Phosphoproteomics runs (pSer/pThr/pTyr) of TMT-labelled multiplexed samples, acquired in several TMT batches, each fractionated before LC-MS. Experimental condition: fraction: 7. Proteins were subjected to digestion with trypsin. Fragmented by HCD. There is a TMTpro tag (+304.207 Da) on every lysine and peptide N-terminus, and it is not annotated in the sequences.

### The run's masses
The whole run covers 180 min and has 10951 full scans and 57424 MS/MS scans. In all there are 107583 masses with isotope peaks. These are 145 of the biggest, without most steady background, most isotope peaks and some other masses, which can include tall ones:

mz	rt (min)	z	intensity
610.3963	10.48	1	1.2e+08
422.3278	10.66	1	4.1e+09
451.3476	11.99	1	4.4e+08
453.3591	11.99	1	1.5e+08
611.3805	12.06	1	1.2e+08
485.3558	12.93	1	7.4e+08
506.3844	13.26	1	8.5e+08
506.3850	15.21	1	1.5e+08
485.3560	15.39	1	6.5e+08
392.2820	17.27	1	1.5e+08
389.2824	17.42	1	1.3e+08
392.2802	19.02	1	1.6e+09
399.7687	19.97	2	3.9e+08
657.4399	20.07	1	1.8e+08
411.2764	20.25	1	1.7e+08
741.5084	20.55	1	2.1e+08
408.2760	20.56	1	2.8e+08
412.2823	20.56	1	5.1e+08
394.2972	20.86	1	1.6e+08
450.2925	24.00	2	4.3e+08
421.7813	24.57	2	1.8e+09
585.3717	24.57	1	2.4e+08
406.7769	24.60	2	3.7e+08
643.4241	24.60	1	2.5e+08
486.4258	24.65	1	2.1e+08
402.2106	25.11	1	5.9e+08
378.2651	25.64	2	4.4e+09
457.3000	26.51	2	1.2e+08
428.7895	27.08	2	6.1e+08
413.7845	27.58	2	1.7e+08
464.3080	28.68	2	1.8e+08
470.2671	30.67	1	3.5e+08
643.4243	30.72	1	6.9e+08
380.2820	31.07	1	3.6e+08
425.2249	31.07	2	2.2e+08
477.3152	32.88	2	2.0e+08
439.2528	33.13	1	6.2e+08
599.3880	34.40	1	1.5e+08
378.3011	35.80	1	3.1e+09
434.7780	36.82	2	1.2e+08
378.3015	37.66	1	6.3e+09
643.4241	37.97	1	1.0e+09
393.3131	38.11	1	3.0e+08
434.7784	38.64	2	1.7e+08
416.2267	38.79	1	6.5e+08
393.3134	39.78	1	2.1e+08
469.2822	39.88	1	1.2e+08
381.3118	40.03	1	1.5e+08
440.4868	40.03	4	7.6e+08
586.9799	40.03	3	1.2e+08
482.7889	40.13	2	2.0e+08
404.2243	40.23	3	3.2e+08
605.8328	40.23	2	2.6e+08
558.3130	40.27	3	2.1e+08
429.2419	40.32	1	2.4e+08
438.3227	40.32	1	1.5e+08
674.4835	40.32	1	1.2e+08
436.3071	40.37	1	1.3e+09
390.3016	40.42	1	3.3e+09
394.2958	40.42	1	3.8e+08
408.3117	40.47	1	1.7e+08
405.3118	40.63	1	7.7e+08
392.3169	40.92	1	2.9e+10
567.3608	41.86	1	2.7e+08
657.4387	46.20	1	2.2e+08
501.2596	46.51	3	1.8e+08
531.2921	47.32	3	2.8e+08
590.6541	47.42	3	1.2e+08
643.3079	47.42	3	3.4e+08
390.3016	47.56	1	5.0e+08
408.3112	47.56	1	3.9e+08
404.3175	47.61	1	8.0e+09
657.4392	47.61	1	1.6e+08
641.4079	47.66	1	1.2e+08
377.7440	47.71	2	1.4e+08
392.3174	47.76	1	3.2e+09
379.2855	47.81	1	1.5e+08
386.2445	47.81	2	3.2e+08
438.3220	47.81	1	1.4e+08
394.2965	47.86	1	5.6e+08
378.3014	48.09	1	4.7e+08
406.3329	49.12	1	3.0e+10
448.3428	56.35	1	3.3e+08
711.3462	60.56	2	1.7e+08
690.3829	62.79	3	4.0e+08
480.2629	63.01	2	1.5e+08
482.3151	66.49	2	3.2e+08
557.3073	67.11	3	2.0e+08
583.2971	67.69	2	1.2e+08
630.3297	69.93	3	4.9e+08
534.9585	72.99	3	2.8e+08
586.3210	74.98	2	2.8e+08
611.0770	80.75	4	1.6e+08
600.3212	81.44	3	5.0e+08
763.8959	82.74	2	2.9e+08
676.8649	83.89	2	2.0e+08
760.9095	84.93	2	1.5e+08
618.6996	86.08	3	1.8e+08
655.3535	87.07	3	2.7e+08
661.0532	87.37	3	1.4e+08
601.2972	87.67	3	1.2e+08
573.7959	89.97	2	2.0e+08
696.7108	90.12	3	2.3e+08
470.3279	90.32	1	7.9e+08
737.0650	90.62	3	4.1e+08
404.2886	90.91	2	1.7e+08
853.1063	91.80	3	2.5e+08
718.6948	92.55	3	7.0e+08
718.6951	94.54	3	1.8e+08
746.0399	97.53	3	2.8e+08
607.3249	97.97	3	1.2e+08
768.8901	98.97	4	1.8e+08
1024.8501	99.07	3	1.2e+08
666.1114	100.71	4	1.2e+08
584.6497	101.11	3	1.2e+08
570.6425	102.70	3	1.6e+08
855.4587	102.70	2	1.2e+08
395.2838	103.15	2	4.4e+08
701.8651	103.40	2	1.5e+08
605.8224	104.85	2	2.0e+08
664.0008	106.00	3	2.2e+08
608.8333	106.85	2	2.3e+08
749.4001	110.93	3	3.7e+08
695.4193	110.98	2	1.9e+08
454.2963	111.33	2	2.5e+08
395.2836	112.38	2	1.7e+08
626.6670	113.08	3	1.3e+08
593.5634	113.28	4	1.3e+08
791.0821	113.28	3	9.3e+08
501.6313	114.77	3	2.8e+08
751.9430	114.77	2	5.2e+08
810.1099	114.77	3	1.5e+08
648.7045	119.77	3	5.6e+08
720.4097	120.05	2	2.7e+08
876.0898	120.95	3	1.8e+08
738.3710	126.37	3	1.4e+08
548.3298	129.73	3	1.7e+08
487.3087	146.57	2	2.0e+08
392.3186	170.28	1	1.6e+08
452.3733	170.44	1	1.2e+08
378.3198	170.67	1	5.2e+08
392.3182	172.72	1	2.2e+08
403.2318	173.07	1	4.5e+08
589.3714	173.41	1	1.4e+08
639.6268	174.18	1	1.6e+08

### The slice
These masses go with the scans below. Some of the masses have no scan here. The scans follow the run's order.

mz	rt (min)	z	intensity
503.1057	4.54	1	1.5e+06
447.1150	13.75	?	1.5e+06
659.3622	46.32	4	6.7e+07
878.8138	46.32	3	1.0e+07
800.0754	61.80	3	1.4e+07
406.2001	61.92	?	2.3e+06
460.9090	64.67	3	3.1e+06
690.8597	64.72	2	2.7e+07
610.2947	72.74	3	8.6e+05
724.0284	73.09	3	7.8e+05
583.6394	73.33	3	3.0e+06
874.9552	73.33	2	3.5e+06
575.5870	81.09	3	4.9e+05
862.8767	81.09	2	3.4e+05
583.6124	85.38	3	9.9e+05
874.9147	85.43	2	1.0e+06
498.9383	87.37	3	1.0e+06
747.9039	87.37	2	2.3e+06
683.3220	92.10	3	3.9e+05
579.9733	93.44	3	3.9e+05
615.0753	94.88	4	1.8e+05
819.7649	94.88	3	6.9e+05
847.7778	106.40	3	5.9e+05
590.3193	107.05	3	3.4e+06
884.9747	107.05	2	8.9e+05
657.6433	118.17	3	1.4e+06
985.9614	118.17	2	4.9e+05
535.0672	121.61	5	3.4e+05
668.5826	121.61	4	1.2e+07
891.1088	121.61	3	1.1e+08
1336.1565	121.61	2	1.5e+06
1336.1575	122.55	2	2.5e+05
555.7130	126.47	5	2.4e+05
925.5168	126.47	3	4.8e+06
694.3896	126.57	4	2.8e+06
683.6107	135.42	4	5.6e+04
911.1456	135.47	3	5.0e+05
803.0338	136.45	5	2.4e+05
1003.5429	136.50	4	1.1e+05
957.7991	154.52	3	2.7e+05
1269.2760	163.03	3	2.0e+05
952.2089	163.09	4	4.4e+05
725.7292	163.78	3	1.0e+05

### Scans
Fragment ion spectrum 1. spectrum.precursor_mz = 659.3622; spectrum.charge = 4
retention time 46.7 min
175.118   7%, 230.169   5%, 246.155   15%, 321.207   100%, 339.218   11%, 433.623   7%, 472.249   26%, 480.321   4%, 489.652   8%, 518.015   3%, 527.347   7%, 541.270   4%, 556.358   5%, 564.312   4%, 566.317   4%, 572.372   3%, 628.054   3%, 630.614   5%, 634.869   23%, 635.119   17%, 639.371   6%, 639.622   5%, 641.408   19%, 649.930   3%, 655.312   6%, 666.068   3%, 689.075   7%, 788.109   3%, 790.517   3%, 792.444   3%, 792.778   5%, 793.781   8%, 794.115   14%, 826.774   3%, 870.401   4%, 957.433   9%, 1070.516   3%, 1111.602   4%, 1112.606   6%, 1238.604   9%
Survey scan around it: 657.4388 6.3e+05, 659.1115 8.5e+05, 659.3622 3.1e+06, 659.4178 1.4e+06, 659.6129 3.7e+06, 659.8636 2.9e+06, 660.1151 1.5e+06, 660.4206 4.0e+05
What each peak is: 472.249 -> y4+, 634.869 -> precursor-H3PO4++++, 635.119 -> precursor-H3PO4++++ isotope, 246.155 -> y2+, 957.433 -> y9-H3PO4+, 1238.604 -> y12-H3PO4+, 489.652 -> b5+++, 527.347 -> b6+++, 433.623 -> b3+++, 175.118 -> y1+, 655.312 -> y6-H3PO4+, 556.358 -> b7+++, 870.401 -> y8-H3PO4+, 541.270 -> y5-H3PO4+, 628.054 -> b9+++, 790.517 -> b6++, 666.068 -> b10+++, 649.930 -> b3++, 1070.516 -> y10-H3PO4+
Candidate: KKEPAISSQNS[Phospho]PEAR
ID confidence: 98%
Other candidates: n/a

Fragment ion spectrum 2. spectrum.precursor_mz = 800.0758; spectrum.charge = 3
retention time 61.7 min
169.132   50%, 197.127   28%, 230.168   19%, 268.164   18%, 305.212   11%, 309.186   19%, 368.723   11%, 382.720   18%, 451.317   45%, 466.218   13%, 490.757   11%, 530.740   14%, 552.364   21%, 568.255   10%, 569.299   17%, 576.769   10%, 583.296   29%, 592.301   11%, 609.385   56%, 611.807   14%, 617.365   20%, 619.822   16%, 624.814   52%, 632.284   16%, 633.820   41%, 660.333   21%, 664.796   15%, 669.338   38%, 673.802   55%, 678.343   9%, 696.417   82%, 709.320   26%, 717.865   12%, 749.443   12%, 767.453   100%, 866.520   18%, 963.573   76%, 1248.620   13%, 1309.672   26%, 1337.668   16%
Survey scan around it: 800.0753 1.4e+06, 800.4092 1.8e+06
What each peak is: 767.453 -> y5+, 696.417 -> y4+, 963.573 -> y7+, 609.385 -> y3+, 673.802 -> b9-H2O++, 169.132 -> internal PV-CO, 451.317 -> y1+, 633.820 -> b9-H3PO4++, 669.338 -> b10-H3PO4++, 583.296 -> b8-H3PO4++, 197.127 -> internal PV, 709.320 -> b10-H2O++, 552.364 -> y2+, 617.365 -> b3-H3PO4+, 309.186 -> b3-H3PO4++, 382.720 -> b4-H3PO4++, 268.164 -> internal APV, 866.520 -> y6+, 1337.668 -> b10-H3PO4+, 632.284 -> b8++, 530.740 -> b6-H2O++, 466.218 -> b5-H2O++, 717.865 -> b11-H3PO4++, 749.443 -> y5-H2O+, 305.212 -> whole tag, 490.757 -> b6-H3PO4++, 568.255 -> b7++
Candidate: RSS[Phospho]FSEGQTAPVASGTK
ID confidence: 60%
Other candidates: RS[Phospho]SFSEGQTAPVASGTK [35%]
The peaks do not settle the modification site.

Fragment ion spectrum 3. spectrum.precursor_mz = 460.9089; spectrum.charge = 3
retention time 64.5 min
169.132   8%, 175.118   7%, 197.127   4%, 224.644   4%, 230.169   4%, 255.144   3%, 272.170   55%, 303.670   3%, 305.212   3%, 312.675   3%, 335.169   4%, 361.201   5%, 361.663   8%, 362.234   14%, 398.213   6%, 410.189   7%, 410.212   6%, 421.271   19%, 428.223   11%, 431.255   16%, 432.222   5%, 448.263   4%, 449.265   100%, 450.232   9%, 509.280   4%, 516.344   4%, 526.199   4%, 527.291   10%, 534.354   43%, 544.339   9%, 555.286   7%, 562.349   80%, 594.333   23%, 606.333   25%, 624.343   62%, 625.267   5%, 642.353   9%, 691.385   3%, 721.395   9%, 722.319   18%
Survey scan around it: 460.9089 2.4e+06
What each peak is: 449.265 -> b2+, 562.349 -> b3+, 624.343 -> y6-H3PO4+, 272.170 -> y2+, 534.354 -> a3+, 421.271 -> a2+, 722.319 -> y6+, 431.255 -> b2-H2O+, 362.234 -> b1+, 428.223 -> y4-H3PO4+, 527.291 -> y5-H3PO4+, 721.395 -> y7-H3PO4+, 544.339 -> b3-H2O+, 361.663 -> y6++, 169.132 -> internal PV-CO, 175.118 -> y1+, 410.189 -> y7++, 361.201 -> y7-H3PO4++, 625.267 -> y5+, 526.199 -> y4+, 197.127 -> internal PV, 255.144 -> y2-NH3+, 305.212 -> whole tag, 312.675 -> y6-H3PO4++
Candidate: GSLPPVSS[Phospho]PR
ID confidence: 90%
Other candidates: GSLPPVS[Phospho]SPR [10%]
The peaks do not settle the modification site.

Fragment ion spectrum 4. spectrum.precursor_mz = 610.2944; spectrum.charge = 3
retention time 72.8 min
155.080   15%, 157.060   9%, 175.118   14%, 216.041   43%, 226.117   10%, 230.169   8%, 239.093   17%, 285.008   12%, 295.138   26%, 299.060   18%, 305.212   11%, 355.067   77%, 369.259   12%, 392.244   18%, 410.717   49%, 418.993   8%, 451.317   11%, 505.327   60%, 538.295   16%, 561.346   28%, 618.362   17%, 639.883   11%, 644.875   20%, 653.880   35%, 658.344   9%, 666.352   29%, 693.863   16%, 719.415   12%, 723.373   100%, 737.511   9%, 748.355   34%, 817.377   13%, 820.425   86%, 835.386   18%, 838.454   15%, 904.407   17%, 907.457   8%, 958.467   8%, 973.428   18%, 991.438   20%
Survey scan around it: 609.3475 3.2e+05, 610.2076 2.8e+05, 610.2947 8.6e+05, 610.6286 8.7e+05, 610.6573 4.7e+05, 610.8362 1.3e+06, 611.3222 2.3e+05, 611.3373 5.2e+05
What each peak is: 723.373 -> y7+, 820.425 -> y8+, 505.327 -> b2+, 410.717 -> y8++, 216.041 -> Y(ph) immonium, 748.355 -> b3+, 666.352 -> y6+, 991.438 -> b6-H2O+, 835.386 -> b4+, 392.244 -> b1+, 904.407 -> b5-H2O+, 538.295 -> y4+, 155.080 -> internal PG, 175.118 -> y1+, 817.377 -> b4-H2O+, 305.212 -> whole tag, 907.457 -> y9+
Candidate: SLY[Phospho]SSSPGGAYVTR
ID confidence: 99%
Other candidates: n/a

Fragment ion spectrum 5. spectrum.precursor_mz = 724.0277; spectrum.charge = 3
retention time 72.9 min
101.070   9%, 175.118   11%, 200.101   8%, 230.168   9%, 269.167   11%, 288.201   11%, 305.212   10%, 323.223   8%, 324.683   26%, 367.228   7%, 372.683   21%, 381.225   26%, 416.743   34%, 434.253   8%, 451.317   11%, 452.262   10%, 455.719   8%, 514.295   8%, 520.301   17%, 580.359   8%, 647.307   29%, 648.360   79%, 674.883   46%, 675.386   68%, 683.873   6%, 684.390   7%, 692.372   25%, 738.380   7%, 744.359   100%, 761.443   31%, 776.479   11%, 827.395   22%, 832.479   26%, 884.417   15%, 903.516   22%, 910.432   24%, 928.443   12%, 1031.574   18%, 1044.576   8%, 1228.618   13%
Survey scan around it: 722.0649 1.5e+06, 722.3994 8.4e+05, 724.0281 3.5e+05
What each peak is: 744.359 -> y7+, 648.360 -> b3+, 761.443 -> b4+, 647.307 -> y6+, 832.479 -> b5+, 903.516 -> b6+, 827.395 -> y8-H3PO4+, 372.683 -> y7++, 1031.574 -> b7+, 520.301 -> b2+, 928.443 -> y9-H3PO4+, 175.118 -> y1+, 305.212 -> whole tag, 101.070 -> Q immonium, 200.101 -> internal AQ
Candidate: SQQIAAQLTT[Phospho]PPSSNSR
ID confidence: 95%
Other candidates: n/a

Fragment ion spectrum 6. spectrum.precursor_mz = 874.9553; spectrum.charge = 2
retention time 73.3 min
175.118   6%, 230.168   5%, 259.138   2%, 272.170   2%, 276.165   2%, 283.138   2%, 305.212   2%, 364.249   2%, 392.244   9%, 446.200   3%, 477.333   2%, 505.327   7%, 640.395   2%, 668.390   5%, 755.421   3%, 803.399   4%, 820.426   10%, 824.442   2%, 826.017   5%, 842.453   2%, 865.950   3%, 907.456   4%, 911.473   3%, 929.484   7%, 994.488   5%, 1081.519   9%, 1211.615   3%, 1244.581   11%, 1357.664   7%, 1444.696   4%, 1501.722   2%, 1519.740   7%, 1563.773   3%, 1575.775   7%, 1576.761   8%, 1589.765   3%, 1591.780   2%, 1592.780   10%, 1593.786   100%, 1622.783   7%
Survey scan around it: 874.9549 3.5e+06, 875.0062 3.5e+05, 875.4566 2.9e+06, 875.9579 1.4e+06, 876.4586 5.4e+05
Relative to scan 4, this peptide measures about 79.97 Da lighter. Recurring here: scan 4's b1+, b2+, y1+, y8+ and y9+. Moved by the same mass: scan 4's b3+ to 668.390, b4+ to 755.421.
What each peak is: 1244.581 -> y12+, 820.426 -> y8+, 1081.519 -> y11+, 392.244 -> b1+, 1357.664 -> y13+, 929.484 -> b6+, 505.327 -> b2+, 175.118 -> y1+, 668.390 -> b3+, 994.488 -> y10+, 907.456 -> y9+, 803.399 -> y8-NH3+, 755.421 -> b4+, 865.950 -> precursor-H2O++, 911.473 -> b6-H2O+, 1211.615 -> b10+, 446.200 -> internal PGGAY, 842.453 -> b5+, 283.138 -> internal PGGA, 640.395 -> a3+, 305.212 -> whole tag, 477.333 -> a2+, 259.138 -> y2-NH3+, 824.442 -> b5-H2O+, 276.165 -> y2+, 364.249 -> a1+
Candidate: SLYSSSPGGAYVTR
ID confidence: 99%
Other candidates: n/a

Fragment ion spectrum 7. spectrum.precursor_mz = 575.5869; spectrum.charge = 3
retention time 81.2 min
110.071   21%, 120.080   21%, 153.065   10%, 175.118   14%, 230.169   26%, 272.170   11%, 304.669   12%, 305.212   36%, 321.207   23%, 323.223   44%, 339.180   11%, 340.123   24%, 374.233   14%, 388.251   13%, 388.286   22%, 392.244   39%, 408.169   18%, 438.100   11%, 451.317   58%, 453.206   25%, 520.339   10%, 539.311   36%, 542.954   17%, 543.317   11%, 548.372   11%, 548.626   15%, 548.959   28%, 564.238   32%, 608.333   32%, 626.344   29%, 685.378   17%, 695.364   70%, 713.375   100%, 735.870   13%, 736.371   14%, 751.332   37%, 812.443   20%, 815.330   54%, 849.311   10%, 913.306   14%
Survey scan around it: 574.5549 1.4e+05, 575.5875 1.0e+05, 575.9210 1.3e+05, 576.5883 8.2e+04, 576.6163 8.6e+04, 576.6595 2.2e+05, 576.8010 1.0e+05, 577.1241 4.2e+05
What each peak is: 713.375 -> b4+, 695.364 -> b4-H2O+, 815.330 -> y7-H3PO4+, 392.244 -> b1+, 539.311 -> b2+, 305.212 -> whole tag, 608.333 -> b3-H2O+, 626.344 -> b3+, 453.206 -> y4-H3PO4+, 340.123 -> y5++, 120.080 -> F immonium, 110.071 -> H immonium, 812.443 -> b5+, 408.169 -> y7-H3PO4++, 685.378 -> a4+, 913.306 -> y7+, 438.100 -> y3+, 849.311 -> y7-CH4SO+
Candidate: SFSSVSM[Oxidation]QLS[Phospho]HD
ID confidence: 98%
Other candidates: n/a

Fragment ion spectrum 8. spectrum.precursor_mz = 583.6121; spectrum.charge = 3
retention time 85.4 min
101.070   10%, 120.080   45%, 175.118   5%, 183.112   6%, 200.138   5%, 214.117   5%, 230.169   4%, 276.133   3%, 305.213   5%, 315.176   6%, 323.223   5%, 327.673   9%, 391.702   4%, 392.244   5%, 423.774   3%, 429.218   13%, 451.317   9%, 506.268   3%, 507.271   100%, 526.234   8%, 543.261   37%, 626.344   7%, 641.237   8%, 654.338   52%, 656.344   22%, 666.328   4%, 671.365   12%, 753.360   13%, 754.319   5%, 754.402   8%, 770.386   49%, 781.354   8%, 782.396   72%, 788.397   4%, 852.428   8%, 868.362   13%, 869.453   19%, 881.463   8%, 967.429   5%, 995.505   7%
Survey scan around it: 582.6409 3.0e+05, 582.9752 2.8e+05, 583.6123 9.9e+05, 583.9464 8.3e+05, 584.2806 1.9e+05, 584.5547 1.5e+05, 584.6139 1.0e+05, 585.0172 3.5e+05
What each peak is: 507.271 -> b2+, 782.396 -> b4+, 654.338 -> b3+, 770.386 -> y7-H3PO4+, 120.080 -> F immonium, 543.261 -> y5-H3PO4+, 656.344 -> y6-H3PO4+, 869.453 -> y8-H3PO4+, 429.218 -> y4-H3PO4+, 868.362 -> y7+, 101.070 -> Q immonium, 754.402 -> a4+, 881.463 -> b5+, 641.237 -> y5+, 626.344 -> a3+, 995.505 -> b6+, 315.176 -> y3-H3PO4+, 967.429 -> y8+, 214.117 -> internal VN, 754.319 -> y6+, 175.118 -> y1+, 392.244 -> b1+, 305.213 -> whole tag, 276.133 -> internal FQ
Candidate: SDFQVNLNNAS[Phospho]R
ID confidence: 95%
Other candidates: n/a

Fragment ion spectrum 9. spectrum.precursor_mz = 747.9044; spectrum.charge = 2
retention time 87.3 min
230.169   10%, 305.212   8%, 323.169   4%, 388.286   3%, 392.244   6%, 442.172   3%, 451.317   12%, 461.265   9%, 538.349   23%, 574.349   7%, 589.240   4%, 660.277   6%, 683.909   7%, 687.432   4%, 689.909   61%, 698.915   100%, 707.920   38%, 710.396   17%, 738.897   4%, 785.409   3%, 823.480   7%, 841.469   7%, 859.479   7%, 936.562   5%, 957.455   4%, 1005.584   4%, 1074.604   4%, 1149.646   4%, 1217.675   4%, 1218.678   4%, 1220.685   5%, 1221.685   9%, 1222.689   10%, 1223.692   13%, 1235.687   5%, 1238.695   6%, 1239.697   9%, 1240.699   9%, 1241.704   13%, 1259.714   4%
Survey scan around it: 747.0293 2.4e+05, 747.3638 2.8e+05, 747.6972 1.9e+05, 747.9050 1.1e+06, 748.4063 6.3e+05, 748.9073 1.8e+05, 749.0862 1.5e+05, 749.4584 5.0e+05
What each peak is: 698.915 -> precursor-H3PO4++, 538.349 -> y2+, 710.396 -> y4+, 451.317 -> y1+, 461.265 -> b2-H3PO4+, 305.212 -> whole tag, 859.479 -> b6-H3PO4+, 574.349 -> b3-H3PO4+, 823.480 -> y5+, 392.244 -> b1+, 936.562 -> y6+, 687.432 -> b4-H3PO4+, 1005.584 -> y7-H3PO4+, 957.455 -> b6+, 738.897 -> precursor-H2O++, 785.409 -> b4+
Candidate: SS[Phospho]LLGDSK
ID confidence: 98%
Other candidates: n/a

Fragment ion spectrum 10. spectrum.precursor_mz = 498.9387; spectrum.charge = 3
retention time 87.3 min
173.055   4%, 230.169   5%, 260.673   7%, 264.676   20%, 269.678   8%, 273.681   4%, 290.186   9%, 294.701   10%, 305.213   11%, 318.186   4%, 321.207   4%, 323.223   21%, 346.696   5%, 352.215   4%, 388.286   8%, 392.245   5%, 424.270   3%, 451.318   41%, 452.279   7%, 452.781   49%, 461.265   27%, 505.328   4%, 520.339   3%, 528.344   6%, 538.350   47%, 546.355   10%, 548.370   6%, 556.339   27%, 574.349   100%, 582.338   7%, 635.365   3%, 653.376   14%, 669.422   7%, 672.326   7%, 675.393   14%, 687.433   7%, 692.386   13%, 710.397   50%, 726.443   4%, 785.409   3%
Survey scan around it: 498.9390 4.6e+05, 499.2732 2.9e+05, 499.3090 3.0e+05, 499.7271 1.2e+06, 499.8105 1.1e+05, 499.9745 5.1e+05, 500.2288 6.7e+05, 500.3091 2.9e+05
The same neutral mass as scan 9, at another charge and at about the same time. The peaks in common include that scan's b1+, b4+, y1+, y2+ and y4+.
What each peak is: 574.349 -> b3-H3PO4+, 710.397 -> y4+, 538.350 -> y2+, 451.318 -> y1+, 461.265 -> b2-H3PO4+, 653.376 -> y3+, 692.386 -> y4-H2O+, 305.213 -> whole tag, 269.678 -> y2++, 687.433 -> b4-H3PO4+, 260.673 -> y2-H2O++, 672.326 -> b3+, 346.696 -> y4-H2O++, 392.245 -> b1+, 318.186 -> y3-H2O++, 173.055 -> internal GD, 785.409 -> b4+, 635.365 -> y3-H2O+, 520.339 -> y2-H2O+
Candidate: SS[Phospho]LLGDSK
ID confidence: 98%
Other candidates: n/a

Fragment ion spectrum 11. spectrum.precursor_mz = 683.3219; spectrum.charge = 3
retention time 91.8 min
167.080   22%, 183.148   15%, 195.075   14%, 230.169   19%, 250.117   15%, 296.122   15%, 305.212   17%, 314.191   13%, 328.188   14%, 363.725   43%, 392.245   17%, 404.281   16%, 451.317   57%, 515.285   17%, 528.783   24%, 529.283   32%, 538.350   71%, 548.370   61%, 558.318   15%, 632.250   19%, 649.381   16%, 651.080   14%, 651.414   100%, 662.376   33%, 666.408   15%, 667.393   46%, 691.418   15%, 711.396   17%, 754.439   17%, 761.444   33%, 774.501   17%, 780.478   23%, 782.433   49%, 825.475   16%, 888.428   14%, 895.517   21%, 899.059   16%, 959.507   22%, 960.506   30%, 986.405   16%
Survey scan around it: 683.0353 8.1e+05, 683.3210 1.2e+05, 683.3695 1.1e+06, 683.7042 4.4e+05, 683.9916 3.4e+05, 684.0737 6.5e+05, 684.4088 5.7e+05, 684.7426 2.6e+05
What each peak is: none made
Candidate: no reliable match

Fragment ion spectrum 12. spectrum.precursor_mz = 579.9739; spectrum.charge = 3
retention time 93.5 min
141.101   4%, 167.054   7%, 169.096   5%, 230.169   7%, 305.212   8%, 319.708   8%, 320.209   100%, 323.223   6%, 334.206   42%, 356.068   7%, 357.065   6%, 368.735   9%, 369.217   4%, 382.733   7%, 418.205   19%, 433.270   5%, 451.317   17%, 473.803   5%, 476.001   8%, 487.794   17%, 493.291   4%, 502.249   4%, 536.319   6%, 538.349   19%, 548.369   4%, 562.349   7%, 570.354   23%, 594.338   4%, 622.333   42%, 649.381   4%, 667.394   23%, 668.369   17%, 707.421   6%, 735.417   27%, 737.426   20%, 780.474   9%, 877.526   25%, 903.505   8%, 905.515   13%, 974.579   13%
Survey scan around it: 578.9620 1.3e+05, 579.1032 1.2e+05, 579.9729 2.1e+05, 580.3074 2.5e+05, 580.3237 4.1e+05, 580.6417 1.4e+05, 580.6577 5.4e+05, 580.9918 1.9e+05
What each peak is: 622.333 -> b3+, 735.417 -> b4+, 737.426 -> y7-H3PO4+, 418.205 -> y7++, 905.515 -> y9-H3PO4+, 305.212 -> whole tag, 903.505 -> b6+, 707.421 -> a4+, 369.217 -> y7-H3PO4++, 594.338 -> a3+, 493.291 -> b2+, 502.249 -> y9++
Candidate: TSEIPAPS[Phospho]PIVSR
ID confidence: 45%
Other candidates: TSEIPAPSPIVS[Phospho]R [10%]
The peaks do not settle the modification site.

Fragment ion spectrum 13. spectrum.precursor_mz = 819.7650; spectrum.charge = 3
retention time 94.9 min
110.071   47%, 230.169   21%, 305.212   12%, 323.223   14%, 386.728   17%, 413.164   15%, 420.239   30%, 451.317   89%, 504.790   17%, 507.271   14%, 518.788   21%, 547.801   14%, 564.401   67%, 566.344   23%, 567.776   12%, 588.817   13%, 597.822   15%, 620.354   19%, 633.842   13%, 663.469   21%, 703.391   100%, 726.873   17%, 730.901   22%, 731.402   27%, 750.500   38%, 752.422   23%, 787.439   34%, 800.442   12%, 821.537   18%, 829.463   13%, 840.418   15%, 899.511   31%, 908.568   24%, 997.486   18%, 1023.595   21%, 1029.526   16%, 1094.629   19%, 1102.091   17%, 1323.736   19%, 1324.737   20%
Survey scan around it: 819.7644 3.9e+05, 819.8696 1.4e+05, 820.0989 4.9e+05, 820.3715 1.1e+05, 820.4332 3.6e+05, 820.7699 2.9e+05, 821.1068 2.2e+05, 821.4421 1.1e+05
What each peak is: 703.391 -> b4-H3PO4+, 451.317 -> y1+, 564.401 -> y2+, 110.071 -> H immonium, 750.500 -> y4+, 899.511 -> b6-H3PO4+, 420.239 -> b1+, 731.402 -> y12++ isotope, 908.568 -> y6+, 730.901 -> y12++, 518.788 -> b7-H3PO4++, 663.469 -> y3+, 1023.595 -> y7+, 1324.737 -> y11+ isotope, 620.354 -> b3+, 1323.736 -> y11+, 1094.629 -> y8+, 997.486 -> b6+, 821.537 -> y5+, 597.822 -> b9-H3PO4++, 507.271 -> b2+, 800.442 -> b5-H3PO4+, 305.212 -> whole tag, 567.776 -> b7++
Candidate: DSLT[Phospho]PVHGTAADSASVLK
ID confidence: 99%
Other candidates: n/a

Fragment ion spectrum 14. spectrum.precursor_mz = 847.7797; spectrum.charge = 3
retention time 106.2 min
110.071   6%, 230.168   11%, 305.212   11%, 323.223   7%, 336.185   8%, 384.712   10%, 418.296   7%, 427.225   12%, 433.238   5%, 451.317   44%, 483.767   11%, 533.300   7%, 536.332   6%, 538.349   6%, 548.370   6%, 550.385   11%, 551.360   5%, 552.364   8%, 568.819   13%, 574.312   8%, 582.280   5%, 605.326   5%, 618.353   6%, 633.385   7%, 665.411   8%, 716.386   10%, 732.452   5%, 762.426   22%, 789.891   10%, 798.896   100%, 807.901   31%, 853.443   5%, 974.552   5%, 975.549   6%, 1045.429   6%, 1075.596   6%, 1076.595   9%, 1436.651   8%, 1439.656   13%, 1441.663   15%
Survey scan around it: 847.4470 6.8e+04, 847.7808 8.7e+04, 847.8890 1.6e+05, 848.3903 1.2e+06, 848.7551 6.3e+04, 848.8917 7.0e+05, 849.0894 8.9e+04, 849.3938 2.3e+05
What each peak is: 451.317 -> y1+, 305.212 -> whole tag, 418.296 -> b1+, 633.385 -> b3+, 1075.596 -> b8+, 538.349 -> y2+, 975.549 -> b7+ isotope, 732.452 -> b4+, 974.552 -> b7+
Candidate: LSQVNGATPVS[Phospho]PIEPESK
ID confidence: 65%
Other candidates: n/a

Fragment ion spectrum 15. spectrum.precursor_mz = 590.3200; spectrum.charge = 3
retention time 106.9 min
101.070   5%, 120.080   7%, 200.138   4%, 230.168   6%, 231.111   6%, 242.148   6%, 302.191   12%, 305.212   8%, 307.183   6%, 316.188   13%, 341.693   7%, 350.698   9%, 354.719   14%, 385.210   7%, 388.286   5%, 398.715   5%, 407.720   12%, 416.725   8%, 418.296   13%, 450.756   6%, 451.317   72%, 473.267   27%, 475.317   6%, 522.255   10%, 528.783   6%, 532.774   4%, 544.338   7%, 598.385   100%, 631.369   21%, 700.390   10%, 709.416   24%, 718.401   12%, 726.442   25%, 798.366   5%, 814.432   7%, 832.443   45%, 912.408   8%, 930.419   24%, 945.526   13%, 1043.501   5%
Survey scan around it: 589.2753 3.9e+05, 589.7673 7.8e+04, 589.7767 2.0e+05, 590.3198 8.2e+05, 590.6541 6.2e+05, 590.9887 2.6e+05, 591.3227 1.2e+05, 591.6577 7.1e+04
What each peak is: 598.385 -> y2+, 451.317 -> y1+, 832.443 -> b6-H3PO4+, 726.442 -> y3+, 709.416 -> y3-NH3+, 930.419 -> b6+, 631.369 -> b4-H3PO4+, 418.296 -> b1+, 945.526 -> b7-H3PO4+, 718.401 -> b5-H3PO4+, 912.408 -> b6-H2O+, 305.212 -> whole tag, 120.080 -> F immonium, 544.338 -> b3-H3PO4+, 475.317 -> b2+, 242.148 -> internal LQ, 798.366 -> b5-H2O+, 101.070 -> Q immonium, 1043.501 -> b7+
Candidate: LGS[Phospho]SSNLQFK
ID confidence: 85%
Other candidates: LGSS[Phospho]SNLQFK [15%]
The peaks do not settle the modification site.

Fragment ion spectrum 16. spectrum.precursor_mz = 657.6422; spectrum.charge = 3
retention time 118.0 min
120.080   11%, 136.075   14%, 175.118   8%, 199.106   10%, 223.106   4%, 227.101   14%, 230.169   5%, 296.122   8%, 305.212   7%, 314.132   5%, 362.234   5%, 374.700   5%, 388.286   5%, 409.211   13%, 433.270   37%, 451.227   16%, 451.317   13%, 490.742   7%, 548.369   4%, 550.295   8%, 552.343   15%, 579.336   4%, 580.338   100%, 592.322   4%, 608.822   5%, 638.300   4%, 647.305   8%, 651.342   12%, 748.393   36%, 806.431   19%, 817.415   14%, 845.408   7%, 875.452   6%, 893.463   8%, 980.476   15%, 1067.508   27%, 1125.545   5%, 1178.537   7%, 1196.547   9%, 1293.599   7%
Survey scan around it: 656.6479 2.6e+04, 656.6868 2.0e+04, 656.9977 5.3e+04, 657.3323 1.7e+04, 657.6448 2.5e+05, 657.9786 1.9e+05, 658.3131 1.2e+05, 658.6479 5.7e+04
What each peak is: 580.338 -> b3+, 433.270 -> b2+, 748.393 -> y6+, 1067.508 -> y9-H3PO4+, 806.431 -> b5+, 451.227 -> y3+, 552.343 -> a3+, 980.476 -> y8-H3PO4+, 817.415 -> y7-H3PO4+, 136.075 -> Y immonium, 227.101 -> internal PE, 409.211 -> y7-H3PO4++, 651.342 -> y5+, 120.080 -> F immonium, 199.106 -> internal PT, 1196.547 -> y10-H3PO4+, 175.118 -> y1+, 893.463 -> b6+, 647.305 -> y11-H3PO4++, 550.295 -> y4+, 296.122 -> internal PES-H2O, 305.212 -> whole tag, 490.742 -> y8-H3PO4++, 1293.599 -> y11-H3PO4+, 875.452 -> b6-H2O+, 374.700 -> y6++, 314.132 -> internal PES, 1125.545 -> b8-H3PO4+, 362.234 -> b1+
Candidate: GAFPESYS[Phospho]PTVFER
ID confidence: 99%
Other candidates: n/a

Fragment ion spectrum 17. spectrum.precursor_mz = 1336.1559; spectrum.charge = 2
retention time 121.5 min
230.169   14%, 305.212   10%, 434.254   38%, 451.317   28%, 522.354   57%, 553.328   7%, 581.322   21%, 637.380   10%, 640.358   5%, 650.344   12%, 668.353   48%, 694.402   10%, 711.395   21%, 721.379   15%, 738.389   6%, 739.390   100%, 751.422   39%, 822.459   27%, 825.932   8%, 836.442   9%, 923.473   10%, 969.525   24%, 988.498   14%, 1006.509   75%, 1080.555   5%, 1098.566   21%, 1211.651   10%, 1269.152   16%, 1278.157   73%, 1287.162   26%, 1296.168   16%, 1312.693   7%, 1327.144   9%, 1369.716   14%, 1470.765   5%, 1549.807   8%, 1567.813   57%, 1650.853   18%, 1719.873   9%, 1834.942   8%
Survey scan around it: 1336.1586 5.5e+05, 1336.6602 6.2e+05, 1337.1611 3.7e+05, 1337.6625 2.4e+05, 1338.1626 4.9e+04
What each peak is: 739.390 -> b4+, 1006.509 -> b7-H3PO4+, 522.354 -> y2+, 1567.813 -> y13+, 668.353 -> b3+, 751.422 -> y5+, 434.254 -> b1+, 451.317 -> y1+, 822.459 -> y6+, 1287.162 -> precursor-H3PO4++, 969.525 -> y7+, 581.322 -> b2+, 711.395 -> a4+, 1098.566 -> y8+, 1650.853 -> y14-H3PO4+, 721.379 -> b4-H2O+, 1369.716 -> y11+, 650.344 -> b3-H2O+, 637.380 -> y3+, 305.212 -> whole tag, 1211.651 -> y9+, 694.402 -> y4+, 923.473 -> b6+, 836.442 -> b5+, 1327.144 -> precursor-H2O++, 1549.807 -> y13-H2O+, 825.932 -> y14-H3PO4++, 1834.942 -> y16-H3PO4+, 553.328 -> a2+, 1312.693 -> y10+, 1080.555 -> y8-H2O+, 640.358 -> a3+, 1470.765 -> y12+
Candidate: EFSAPST[Phospho]PTGTLEFAGGDAK
ID confidence: 98%
Other candidates: n/a

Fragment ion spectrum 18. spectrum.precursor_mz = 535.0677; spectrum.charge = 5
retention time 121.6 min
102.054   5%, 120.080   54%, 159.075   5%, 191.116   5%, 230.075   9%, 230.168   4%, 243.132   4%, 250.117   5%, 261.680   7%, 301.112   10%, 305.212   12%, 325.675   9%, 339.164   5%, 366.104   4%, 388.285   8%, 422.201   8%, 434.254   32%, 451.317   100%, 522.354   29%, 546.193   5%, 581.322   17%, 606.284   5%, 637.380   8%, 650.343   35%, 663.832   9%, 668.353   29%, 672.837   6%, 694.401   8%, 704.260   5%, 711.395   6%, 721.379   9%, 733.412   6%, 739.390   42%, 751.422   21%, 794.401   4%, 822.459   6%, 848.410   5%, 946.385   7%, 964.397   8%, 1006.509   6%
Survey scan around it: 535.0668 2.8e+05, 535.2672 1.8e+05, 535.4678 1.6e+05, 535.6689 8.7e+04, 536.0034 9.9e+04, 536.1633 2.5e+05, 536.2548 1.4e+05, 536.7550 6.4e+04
Same neutral mass as scan 17, in a different charge state and at about the same time. The peaks in common include scan 17's b3+, b4+, y1+, y2+, y3+, y4+, y5+ and y6+.
What each peak is: 451.317 -> y1+, 120.080 -> F immonium, 739.390 -> b4+, 650.343 -> b3-H2O+, 434.254 -> b1+, 522.354 -> y2+, 668.353 -> b3+, 751.422 -> y5+, 581.322 -> b2+, 305.212 -> whole tag, 301.112 -> internal AGGD, 230.075 -> internal GGD, 721.379 -> b4-H2O+, 637.380 -> y3+, 694.401 -> y4+, 261.680 -> y2++, 822.459 -> y6+, 1006.509 -> b7-H3PO4+, 711.395 -> a4+, 733.412 -> y5-H2O+, 102.054 -> E immonium, 159.075 -> internal SA, 243.132 -> internal LE, 366.104 -> internal PST[Phospho]
Candidate: EFSAPST[Phospho]PTGTLEFAGGDAK
ID confidence: 50%
Other candidates: EFSAPS[Phospho]TPTGTLEFAGGDAK [30%]; EFSAPSTPTGT[Phospho]LEFAGGDAK [5%]; EFSAPSTPT[Phospho]GTLEFAGGDAK [5%]
The peaks do not settle the modification site.

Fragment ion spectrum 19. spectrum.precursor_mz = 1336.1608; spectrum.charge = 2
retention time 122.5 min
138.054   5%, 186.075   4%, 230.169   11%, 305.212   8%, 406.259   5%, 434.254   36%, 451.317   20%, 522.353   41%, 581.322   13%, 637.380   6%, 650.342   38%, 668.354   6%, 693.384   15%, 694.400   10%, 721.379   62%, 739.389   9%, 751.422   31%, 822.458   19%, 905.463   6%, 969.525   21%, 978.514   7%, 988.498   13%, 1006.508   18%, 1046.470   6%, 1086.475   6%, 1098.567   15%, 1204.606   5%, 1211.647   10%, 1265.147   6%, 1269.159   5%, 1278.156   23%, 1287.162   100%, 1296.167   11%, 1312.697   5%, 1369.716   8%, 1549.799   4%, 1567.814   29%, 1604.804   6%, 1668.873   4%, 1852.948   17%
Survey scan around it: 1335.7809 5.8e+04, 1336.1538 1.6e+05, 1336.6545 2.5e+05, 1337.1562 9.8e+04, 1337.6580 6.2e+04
The same precursor as scan 17. A modification may sit on another residue here, which would move the fragments between the two sites. The peaks in common include that scan's y5+, y6+, y7+, y8+, y9+, y10+, y11+ and y13+.
What each peak is: 1287.162 -> precursor-H3PO4++, 721.379 -> b4-H2O+, 522.353 -> y2+, 650.342 -> b3-H2O+, 434.254 -> b1+, 751.422 -> y5+, 1567.814 -> y13+, 969.525 -> y7+, 451.317 -> y1+, 822.458 -> y6+, 1006.508 -> b7-H3PO4+, 1098.567 -> y8+, 581.322 -> b2+, 694.400 -> y4+, 1211.647 -> y9+, 739.389 -> b4+, 305.212 -> whole tag, 1369.716 -> y11+, 905.463 -> b6-H3PO4+, 1086.475 -> b7-H2O+, 637.380 -> y3+, 668.354 -> b3+, 1604.804 -> b13-H3PO4+, 1312.697 -> y10+, 1204.606 -> b9-H3PO4+, 406.259 -> a1+, 1668.873 -> y14+, 1549.799 -> y13-H2O+
Candidate: EFSAPS[Phospho]TPTGTLEFAGGDAK
ID confidence: 75%
Other candidates: EFSAPST[Phospho]PTGTLEFAGGDAK [15%]
The peaks do not settle the modification site.

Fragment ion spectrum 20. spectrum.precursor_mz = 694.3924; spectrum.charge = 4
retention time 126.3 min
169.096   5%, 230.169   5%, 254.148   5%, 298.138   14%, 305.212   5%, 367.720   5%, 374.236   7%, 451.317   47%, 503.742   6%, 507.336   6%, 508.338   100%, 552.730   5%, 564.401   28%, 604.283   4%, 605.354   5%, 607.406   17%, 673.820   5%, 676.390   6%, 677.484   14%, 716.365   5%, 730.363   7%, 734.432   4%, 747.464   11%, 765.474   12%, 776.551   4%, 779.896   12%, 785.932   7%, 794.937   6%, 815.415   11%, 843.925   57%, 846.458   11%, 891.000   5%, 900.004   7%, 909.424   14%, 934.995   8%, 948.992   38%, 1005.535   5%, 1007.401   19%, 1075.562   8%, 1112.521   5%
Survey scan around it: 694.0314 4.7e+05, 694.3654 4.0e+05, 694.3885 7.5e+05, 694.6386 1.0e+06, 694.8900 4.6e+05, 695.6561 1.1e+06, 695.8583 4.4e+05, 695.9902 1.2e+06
What each peak is: 508.338 -> y2+, 843.925 -> b15++, 451.317 -> y1+, 948.992 -> b17++, 607.406 -> y3+, 765.474 -> y5+, 779.896 -> b13++, 815.415 -> b14++, 747.464 -> y5-H2O+, 846.458 -> b7-H3PO4+, 1075.562 -> b20-H2O++, 730.363 -> b12++, 900.004 -> b17-H3PO4++, 374.236 -> y5-H2O++, 794.937 -> b15-H3PO4++, 676.390 -> b5+, 673.820 -> b11++, 1112.521 -> b9+, 169.096 -> internal PA, 305.212 -> whole tag, 605.354 -> b4+, 1005.535 -> b18++
Candidate: SAAAATS[Phospho]PAPHLVAGPLLGTVGK
ID confidence: 80%
Other candidates: SAAAAT[Phospho]SPAPHLVAGPLLGTVGK [15%]
The peaks do not settle the modification site.

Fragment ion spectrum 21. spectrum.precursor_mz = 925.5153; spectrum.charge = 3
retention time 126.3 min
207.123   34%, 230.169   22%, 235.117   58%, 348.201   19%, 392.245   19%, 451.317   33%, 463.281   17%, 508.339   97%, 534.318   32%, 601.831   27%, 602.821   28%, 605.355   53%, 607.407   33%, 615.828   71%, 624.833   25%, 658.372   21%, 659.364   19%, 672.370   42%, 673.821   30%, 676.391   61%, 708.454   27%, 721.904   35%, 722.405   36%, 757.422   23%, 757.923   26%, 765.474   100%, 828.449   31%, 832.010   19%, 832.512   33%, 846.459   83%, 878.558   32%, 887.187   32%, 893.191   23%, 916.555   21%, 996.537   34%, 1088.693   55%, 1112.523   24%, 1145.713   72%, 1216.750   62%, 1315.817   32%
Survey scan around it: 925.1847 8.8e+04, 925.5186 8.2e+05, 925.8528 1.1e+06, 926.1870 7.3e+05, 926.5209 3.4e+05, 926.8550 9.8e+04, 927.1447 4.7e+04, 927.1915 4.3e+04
What each peak is: 765.474 -> y5+, 508.339 -> y2+, 846.459 -> b7-H3PO4+, 1145.713 -> y9+, 1216.750 -> y10+, 676.391 -> b5+, 235.117 -> internal PH, 1088.693 -> y8+, 605.355 -> b4+, 996.537 -> b18-H2O++, 207.123 -> internal PH-CO, 607.407 -> y3+, 451.317 -> y1+, 832.512 -> y14++ isotope, 878.558 -> y6+, 1315.817 -> y11+, 534.318 -> b3+, 673.821 -> b11++, 708.454 -> y4+, 624.833 -> b11-H3PO4++, 1112.523 -> b9+, 832.010 -> y14++, 392.245 -> b1+, 348.201 -> internal PHL, 463.281 -> b2+
Candidate: SAAAATS[Phospho]PAPHLVAGPLLGTVGK
ID confidence: 90%
Other candidates: SAAAAT[Phospho]SPAPHLVAGPLLGTVGK [5%]
The peaks do not settle the modification site.

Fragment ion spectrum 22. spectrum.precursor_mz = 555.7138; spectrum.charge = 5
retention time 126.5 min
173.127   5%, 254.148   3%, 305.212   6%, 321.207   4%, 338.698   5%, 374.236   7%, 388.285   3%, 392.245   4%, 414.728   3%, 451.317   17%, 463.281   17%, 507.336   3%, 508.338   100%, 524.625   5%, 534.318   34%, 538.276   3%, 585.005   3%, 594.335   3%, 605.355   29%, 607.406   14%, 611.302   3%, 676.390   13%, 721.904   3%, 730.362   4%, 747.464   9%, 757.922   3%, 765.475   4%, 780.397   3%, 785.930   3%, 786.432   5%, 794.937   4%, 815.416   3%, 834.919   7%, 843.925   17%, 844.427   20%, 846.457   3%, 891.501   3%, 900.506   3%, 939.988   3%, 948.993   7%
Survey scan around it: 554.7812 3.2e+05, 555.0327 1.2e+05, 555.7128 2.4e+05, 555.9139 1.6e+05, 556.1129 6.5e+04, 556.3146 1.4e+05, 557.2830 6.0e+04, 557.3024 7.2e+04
Same neutral mass as scan 21, at another charge and at about the same time. The peaks in common include that scan's b2+, b3+, b4+, b5+, y1+, y2+, y3+ and y5+.
What each peak is: 508.338 -> y2+, 534.318 -> b3+, 605.355 -> b4+, 844.427 -> b15++ isotope, 843.925 -> b15++, 451.317 -> y1+, 463.281 -> b2+, 607.406 -> y3+, 676.390 -> b5+, 747.464 -> y5-H2O+, 374.236 -> y5-H2O++, 948.993 -> b17++, 834.919 -> b15-H2O++, 305.212 -> whole tag, 794.937 -> b15-H3PO4++, 765.475 -> y5+, 392.245 -> b1+, 730.362 -> b12++, 846.457 -> b7-H3PO4+, 939.988 -> b17-H2O++, 815.416 -> b14++
Candidate: SAAAATS[Phospho]PAPHLVAGPLLGTVGK
ID confidence: 90%
Other candidates: SAAAAT[Phospho]SPAPHLVAGPLLGTVGK [5%]
The peaks do not settle the modification site.

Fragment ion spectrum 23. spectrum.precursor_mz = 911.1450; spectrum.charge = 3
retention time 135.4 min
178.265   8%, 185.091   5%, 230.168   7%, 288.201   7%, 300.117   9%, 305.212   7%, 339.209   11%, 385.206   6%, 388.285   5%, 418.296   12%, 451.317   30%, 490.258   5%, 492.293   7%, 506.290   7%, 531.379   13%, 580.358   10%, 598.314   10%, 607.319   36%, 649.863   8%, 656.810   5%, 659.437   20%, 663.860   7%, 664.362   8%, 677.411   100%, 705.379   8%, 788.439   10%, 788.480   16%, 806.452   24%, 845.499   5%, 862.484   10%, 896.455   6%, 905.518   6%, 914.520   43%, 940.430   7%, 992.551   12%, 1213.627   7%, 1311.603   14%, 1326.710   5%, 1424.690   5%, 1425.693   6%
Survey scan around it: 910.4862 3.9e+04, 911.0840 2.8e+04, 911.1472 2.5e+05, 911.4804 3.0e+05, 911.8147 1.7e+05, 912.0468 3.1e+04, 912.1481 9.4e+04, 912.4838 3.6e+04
What each peak is: 677.411 -> y3+, 914.520 -> b6-H3PO4+, 451.317 -> y1+, 806.452 -> y4+, 659.437 -> b3+, 788.480 -> b4+, 1311.603 -> b9+, 531.379 -> b2+, 418.296 -> b1+, 992.551 -> y6+, 339.209 -> y3++, 580.358 -> y2+, 788.439 -> y4-H2O+, 300.117 -> internal PSD, 305.212 -> whole tag, 1213.627 -> b9-H3PO4+, 905.518 -> y5+, 1425.693 -> b10+ isotope, 845.499 -> b5+, 1424.690 -> b10+, 185.091 -> internal PS, 1326.710 -> b10-H3PO4+
Candidate: LLQEGS[Phospho]PSDITTLSVEPEK
ID confidence: 98%
Other candidates: n/a

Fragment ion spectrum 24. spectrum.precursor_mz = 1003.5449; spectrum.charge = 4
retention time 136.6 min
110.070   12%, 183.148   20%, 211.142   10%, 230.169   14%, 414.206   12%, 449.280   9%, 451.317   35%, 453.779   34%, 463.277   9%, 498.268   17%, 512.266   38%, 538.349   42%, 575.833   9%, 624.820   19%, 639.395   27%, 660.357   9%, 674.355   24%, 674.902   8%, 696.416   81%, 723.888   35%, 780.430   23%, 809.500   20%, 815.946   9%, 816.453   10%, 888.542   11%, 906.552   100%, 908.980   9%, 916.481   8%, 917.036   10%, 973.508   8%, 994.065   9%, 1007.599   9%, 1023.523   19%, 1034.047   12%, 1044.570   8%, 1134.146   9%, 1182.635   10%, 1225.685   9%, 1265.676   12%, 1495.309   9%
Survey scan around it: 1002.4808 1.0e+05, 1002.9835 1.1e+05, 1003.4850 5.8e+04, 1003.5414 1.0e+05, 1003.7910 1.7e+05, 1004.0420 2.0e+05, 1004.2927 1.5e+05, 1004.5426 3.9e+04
What each peak is: 906.552 -> y6+, 696.416 -> y4+, 538.349 -> y2+, 512.266 -> b7++, 723.888 -> b12++, 451.317 -> y1+, 453.779 -> y6++, 639.395 -> y3+, 674.355 -> b11++, 780.430 -> b13++, 183.148 -> internal LP-CO, 809.500 -> y5+, 1023.523 -> b7+, 624.820 -> b10++, 414.206 -> b5++, 110.070 -> H immonium, 1034.047 -> b18++, 1265.676 -> b23-H2O++, 888.542 -> y6-H2O+, 211.142 -> internal LP, 1182.635 -> b21++, 816.453 -> b14++ isotope, 575.833 -> b10-H3PO4++, 815.946 -> b14++, 463.277 -> b7-H3PO4++, 1007.599 -> y7+, 1225.685 -> b23-H3PO4++, 908.980 -> b16++, 674.902 -> b12-H3PO4++
Candidate: RAS[Phospho]AGPVPGAVVIAEGLHPSLPSPTGNSTPLGTSK
ID confidence: 90%
Other candidates: n/a

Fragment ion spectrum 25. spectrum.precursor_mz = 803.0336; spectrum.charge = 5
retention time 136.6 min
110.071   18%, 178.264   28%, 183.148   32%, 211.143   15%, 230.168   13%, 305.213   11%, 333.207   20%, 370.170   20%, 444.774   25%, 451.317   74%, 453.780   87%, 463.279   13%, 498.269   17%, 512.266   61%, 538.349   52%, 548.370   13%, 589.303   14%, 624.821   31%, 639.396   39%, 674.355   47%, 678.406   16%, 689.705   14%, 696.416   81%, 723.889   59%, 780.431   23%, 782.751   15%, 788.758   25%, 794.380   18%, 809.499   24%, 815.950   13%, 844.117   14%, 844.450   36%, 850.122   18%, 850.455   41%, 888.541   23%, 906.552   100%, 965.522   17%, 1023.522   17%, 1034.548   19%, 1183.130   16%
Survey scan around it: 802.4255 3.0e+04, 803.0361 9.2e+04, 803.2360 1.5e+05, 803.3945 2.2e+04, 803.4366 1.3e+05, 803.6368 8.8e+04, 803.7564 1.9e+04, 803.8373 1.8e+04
The same neutral mass as scan 24, in a different charge state and at about the same time. The peaks in common include that scan's b14++, y1+, y2+, y3+, y4+, y5+, y6+ and y6++.
What each peak is: 906.552 -> y6+, 453.780 -> y6++, 696.416 -> y4+, 451.317 -> y1+, 512.266 -> b7++, 723.889 -> b12++, 538.349 -> y2+, 674.355 -> b11++, 850.455 -> b23+++ isotope, 639.396 -> y3+, 183.148 -> internal LP-CO, 624.821 -> b10++, 788.758 -> b21+++, 444.774 -> y6-H2O++, 809.499 -> y5+, 780.431 -> b13++, 888.541 -> y6-H2O+, 370.170 -> internal PTGN, 110.071 -> H immonium, 850.122 -> b23+++, 1023.522 -> b7+, 965.522 -> b17++, 678.406 -> y4-H2O+, 211.143 -> internal LP, 589.303 -> b9++, 689.705 -> b18+++, 815.950 -> b14++, 463.279 -> b7-H3PO4++, 305.213 -> whole tag
Candidate: RAS[Phospho]AGPVPGAVVIAEGLHPSLPSPTGNSTPLGTSK
ID confidence: 80%
Other candidates: n/a

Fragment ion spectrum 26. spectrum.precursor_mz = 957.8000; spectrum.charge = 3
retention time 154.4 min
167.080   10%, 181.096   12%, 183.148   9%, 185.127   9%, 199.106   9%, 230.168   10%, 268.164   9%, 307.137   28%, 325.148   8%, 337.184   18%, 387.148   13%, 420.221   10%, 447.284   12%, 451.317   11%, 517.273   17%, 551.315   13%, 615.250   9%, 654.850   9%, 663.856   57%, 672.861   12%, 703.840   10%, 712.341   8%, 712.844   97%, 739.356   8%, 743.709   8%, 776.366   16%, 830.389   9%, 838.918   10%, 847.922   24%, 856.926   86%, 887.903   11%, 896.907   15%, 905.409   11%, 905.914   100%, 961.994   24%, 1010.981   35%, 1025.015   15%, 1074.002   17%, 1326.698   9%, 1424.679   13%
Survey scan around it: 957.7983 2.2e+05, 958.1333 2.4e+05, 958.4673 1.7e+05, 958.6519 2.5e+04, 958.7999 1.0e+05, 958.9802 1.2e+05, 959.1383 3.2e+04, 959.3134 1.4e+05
What each peak is: 905.914 -> b12++, 712.844 -> b8++, 856.926 -> b12-H3PO4++, 663.856 -> b8-H3PO4++, 1010.981 -> b14++, 961.994 -> b14-H3PO4++, 1074.002 -> b16-H3PO4++, 896.907 -> b12-H2O++, 387.148 -> internal DPSS, 1424.679 -> b8+, 447.284 -> b3-H3PO4++, 181.096 -> internal PT-H2O, 703.840 -> b8-H2O++, 185.127 -> y2-H2O+, 1326.698 -> b8-H3PO4+, 268.164 -> internal PLG, 199.106 -> internal PT
Candidate: KSS[Phospho]SSSGDPSSDPLGS[Phospho]PTLLAL
ID confidence: 20%
Other candidates: KS[Phospho]SSSSGDPSSDPLGS[Phospho]PTLLAL [15%]; KSSS[Phospho]SSGDPSSDPLGS[Phospho]PTLLAL [5%]; KSSSS[Phospho]SGDPSSDPLGS[Phospho]PTLLAL [5%]
The peaks do not settle the modification site.

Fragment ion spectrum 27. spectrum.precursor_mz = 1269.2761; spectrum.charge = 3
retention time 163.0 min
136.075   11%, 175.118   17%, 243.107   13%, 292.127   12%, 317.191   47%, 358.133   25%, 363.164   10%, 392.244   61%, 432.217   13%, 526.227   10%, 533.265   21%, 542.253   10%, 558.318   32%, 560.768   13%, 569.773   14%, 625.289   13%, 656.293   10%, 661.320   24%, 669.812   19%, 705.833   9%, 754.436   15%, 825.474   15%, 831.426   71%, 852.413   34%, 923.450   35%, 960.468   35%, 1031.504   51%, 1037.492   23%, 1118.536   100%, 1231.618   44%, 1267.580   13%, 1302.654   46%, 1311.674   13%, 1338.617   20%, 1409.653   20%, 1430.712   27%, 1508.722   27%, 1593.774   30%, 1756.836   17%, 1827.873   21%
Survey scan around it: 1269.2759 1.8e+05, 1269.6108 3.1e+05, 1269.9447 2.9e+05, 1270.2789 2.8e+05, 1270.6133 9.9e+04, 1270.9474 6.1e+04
What each peak is: 1118.536 -> y11+, 831.426 -> y8+, 392.244 -> b1+, 1031.504 -> y10+, 317.191 -> y3+, 1302.654 -> y13+, 1231.618 -> y12+, 960.468 -> y9+, 923.450 -> b6+, 852.413 -> b5+, 558.318 -> b3-H3PO4+, 1593.774 -> y15+, 1430.712 -> y14+, 1508.722 -> b12+, 358.133 -> internal NQD, 661.320 -> y6+, 1037.492 -> b7+, 1827.873 -> y17+, 533.265 -> y5+, 1338.617 -> b10+, 1409.653 -> b11+, 175.118 -> y1+, 1756.836 -> y16+, 754.436 -> b5-H3PO4+, 825.474 -> b6-H3PO4+, 243.107 -> internal NQ, 1267.580 -> b9+, 1311.674 -> b11-H3PO4+, 432.217 -> y4+, 292.127 -> internal YQ, 136.075 -> Y immonium, 526.227 -> internal AYYQ, 363.164 -> internal YQA, 656.293 -> b3+
Candidate: SPS[Phospho]PVANTEAAVNQDIAYYQALSAEGLQTDAAR
ID confidence: 98%
Other candidates: n/a

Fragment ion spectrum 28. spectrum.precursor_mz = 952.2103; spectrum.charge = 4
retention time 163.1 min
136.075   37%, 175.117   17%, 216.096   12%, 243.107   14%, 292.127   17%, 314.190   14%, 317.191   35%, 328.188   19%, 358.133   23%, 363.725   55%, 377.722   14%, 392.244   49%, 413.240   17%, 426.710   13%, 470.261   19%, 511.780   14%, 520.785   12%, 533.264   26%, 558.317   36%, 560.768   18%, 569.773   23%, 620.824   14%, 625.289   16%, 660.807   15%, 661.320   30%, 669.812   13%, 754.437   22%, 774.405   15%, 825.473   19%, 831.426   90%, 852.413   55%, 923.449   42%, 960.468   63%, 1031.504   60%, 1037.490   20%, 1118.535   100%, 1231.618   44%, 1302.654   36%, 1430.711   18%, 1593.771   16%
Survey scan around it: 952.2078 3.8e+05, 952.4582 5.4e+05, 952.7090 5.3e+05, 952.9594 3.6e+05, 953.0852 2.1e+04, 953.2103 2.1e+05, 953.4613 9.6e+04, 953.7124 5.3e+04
Same neutral mass as scan 27, at another charge and at about the same time. Recurring here: that scan's y8+, y9+, y10+, y11+, y12+, y13+, y14+ and y15+.
What each peak is: 1118.535 -> y11+, 831.426 -> y8+, 960.468 -> y9+, 1031.504 -> y10+, 852.413 -> b5+, 392.244 -> b1+, 1231.618 -> y12+, 923.449 -> b6+, 136.075 -> Y immonium, 558.317 -> b3-H3PO4+, 1302.654 -> y13+, 317.191 -> y3+, 661.320 -> y6+, 533.264 -> y5+, 358.133 -> internal NQD, 754.437 -> b5-H3PO4+, 1037.490 -> b7+, 825.473 -> b6-H3PO4+, 1430.711 -> y14+, 292.127 -> internal YQ, 175.117 -> y1+, 1593.771 -> y15+, 774.405 -> y7+, 243.107 -> internal NQ, 216.096 -> internal NT
Candidate: SPS[Phospho]PVANTEAAVNQDIAYYQALSAEGLQTDAAR
ID confidence: 98%
Other candidates: n/a

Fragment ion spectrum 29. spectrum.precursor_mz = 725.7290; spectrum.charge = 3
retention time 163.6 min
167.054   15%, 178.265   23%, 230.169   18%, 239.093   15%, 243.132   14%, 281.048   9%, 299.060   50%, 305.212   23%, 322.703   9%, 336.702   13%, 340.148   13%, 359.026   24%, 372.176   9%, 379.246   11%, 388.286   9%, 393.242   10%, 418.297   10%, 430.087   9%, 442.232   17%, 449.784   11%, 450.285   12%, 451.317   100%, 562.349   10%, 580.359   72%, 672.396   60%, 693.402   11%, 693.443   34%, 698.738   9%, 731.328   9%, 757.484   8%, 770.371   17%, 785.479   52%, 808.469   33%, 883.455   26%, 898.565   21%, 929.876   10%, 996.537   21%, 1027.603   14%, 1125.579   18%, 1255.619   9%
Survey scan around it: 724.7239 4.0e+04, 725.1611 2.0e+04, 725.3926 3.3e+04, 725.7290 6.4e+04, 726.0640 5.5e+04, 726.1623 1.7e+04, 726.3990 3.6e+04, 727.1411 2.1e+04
What each peak is: 451.317 -> y1+, 580.359 -> y2+, 672.396 -> b4-H3PO4+, 785.479 -> b5-H3PO4+, 693.443 -> y3+, 808.469 -> y4+, 883.455 -> b5+, 305.212 -> whole tag, 898.565 -> b6-H3PO4+, 996.537 -> b6+, 1125.579 -> b7+, 770.371 -> b4+, 1027.603 -> b7-H3PO4+, 243.132 -> internal LE, 562.349 -> y2-H2O+, 372.176 -> internal LEE
Candidate: NAS[Phospho]ILLEELDLEK
ID confidence: 90%
Other candidates: n/a

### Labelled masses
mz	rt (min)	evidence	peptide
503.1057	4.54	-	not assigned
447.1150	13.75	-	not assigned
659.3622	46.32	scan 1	KKEPAISSQNS[Phospho]PEAR
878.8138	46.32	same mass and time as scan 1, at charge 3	KKEPAISSQNS[Phospho]PEAR
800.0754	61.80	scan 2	RSS[Phospho]FSEGQTAPVASGTK (site uncertain)
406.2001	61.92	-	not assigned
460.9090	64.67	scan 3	GSLPPVSS[Phospho]PR (site uncertain)
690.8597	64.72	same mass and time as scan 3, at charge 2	GSLPPVSS[Phospho]PR (site uncertain)
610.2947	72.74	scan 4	SLY[Phospho]SSSPGGAYVTR
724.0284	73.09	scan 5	SQQIAAQLTT[Phospho]PPSSNSR
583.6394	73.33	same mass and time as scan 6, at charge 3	SLYSSSPGGAYVTR
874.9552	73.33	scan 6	SLYSSSPGGAYVTR
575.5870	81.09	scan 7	SFSSVSM[Oxidation]QLS[Phospho]HD
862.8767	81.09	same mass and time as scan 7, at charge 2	SFSSVSM[Oxidation]QLS[Phospho]HD
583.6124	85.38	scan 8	SDFQVNLNNAS[Phospho]R
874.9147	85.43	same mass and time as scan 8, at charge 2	SDFQVNLNNAS[Phospho]R
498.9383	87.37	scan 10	SS[Phospho]LLGDSK
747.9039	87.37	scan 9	SS[Phospho]LLGDSK
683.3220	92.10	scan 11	not assigned
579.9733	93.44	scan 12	TSEIPAPS[Phospho]PIVSR (only a guess)
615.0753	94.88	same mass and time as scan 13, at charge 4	DSLT[Phospho]PVHGTAADSASVLK
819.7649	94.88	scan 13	DSLT[Phospho]PVHGTAADSASVLK
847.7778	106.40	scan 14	LSQVNGATPVS[Phospho]PIEPESK (uncertain)
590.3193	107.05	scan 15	LGS[Phospho]SSNLQFK (site uncertain)
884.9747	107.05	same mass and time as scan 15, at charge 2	LGS[Phospho]SSNLQFK (site uncertain)
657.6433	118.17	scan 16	GAFPESYS[Phospho]PTVFER
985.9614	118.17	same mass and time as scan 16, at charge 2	GAFPESYS[Phospho]PTVFER
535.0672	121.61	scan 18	EFSAPST[Phospho]PTGTLEFAGGDAK (site uncertain)
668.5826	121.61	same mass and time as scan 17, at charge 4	EFSAPST[Phospho]PTGTLEFAGGDAK
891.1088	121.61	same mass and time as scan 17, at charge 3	EFSAPST[Phospho]PTGTLEFAGGDAK
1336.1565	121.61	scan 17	EFSAPST[Phospho]PTGTLEFAGGDAK
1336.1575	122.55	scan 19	EFSAPS[Phospho]TPTGTLEFAGGDAK (site uncertain)
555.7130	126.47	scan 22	SAAAATS[Phospho]PAPHLVAGPLLGTVGK (site uncertain)
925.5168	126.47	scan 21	SAAAATS[Phospho]PAPHLVAGPLLGTVGK (site uncertain)
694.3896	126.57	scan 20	SAAAATS[Phospho]PAPHLVAGPLLGTVGK (site uncertain)
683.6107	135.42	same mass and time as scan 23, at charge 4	LLQEGS[Phospho]PSDITTLSVEPEK
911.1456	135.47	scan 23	LLQEGS[Phospho]PSDITTLSVEPEK
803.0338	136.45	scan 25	RAS[Phospho]AGPVPGAVVIAEGLHPSLPSPTGNSTPLGTSK (uncertain)
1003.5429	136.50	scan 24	RAS[Phospho]AGPVPGAVVIAEGLHPSLPSPTGNSTPLGTSK
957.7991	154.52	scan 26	KSS[Phospho]SSSGDPSSDPLGS[Phospho]PTLLAL (only a guess)
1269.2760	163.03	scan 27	SPS[Phospho]PVANTEAAVNQDIAYYQALSAEGLQTDAAR
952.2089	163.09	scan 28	SPS[Phospho]PVANTEAAVNQDIAYYQALSAEGLQTDAAR
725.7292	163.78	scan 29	NAS[Phospho]ILLEELDLEK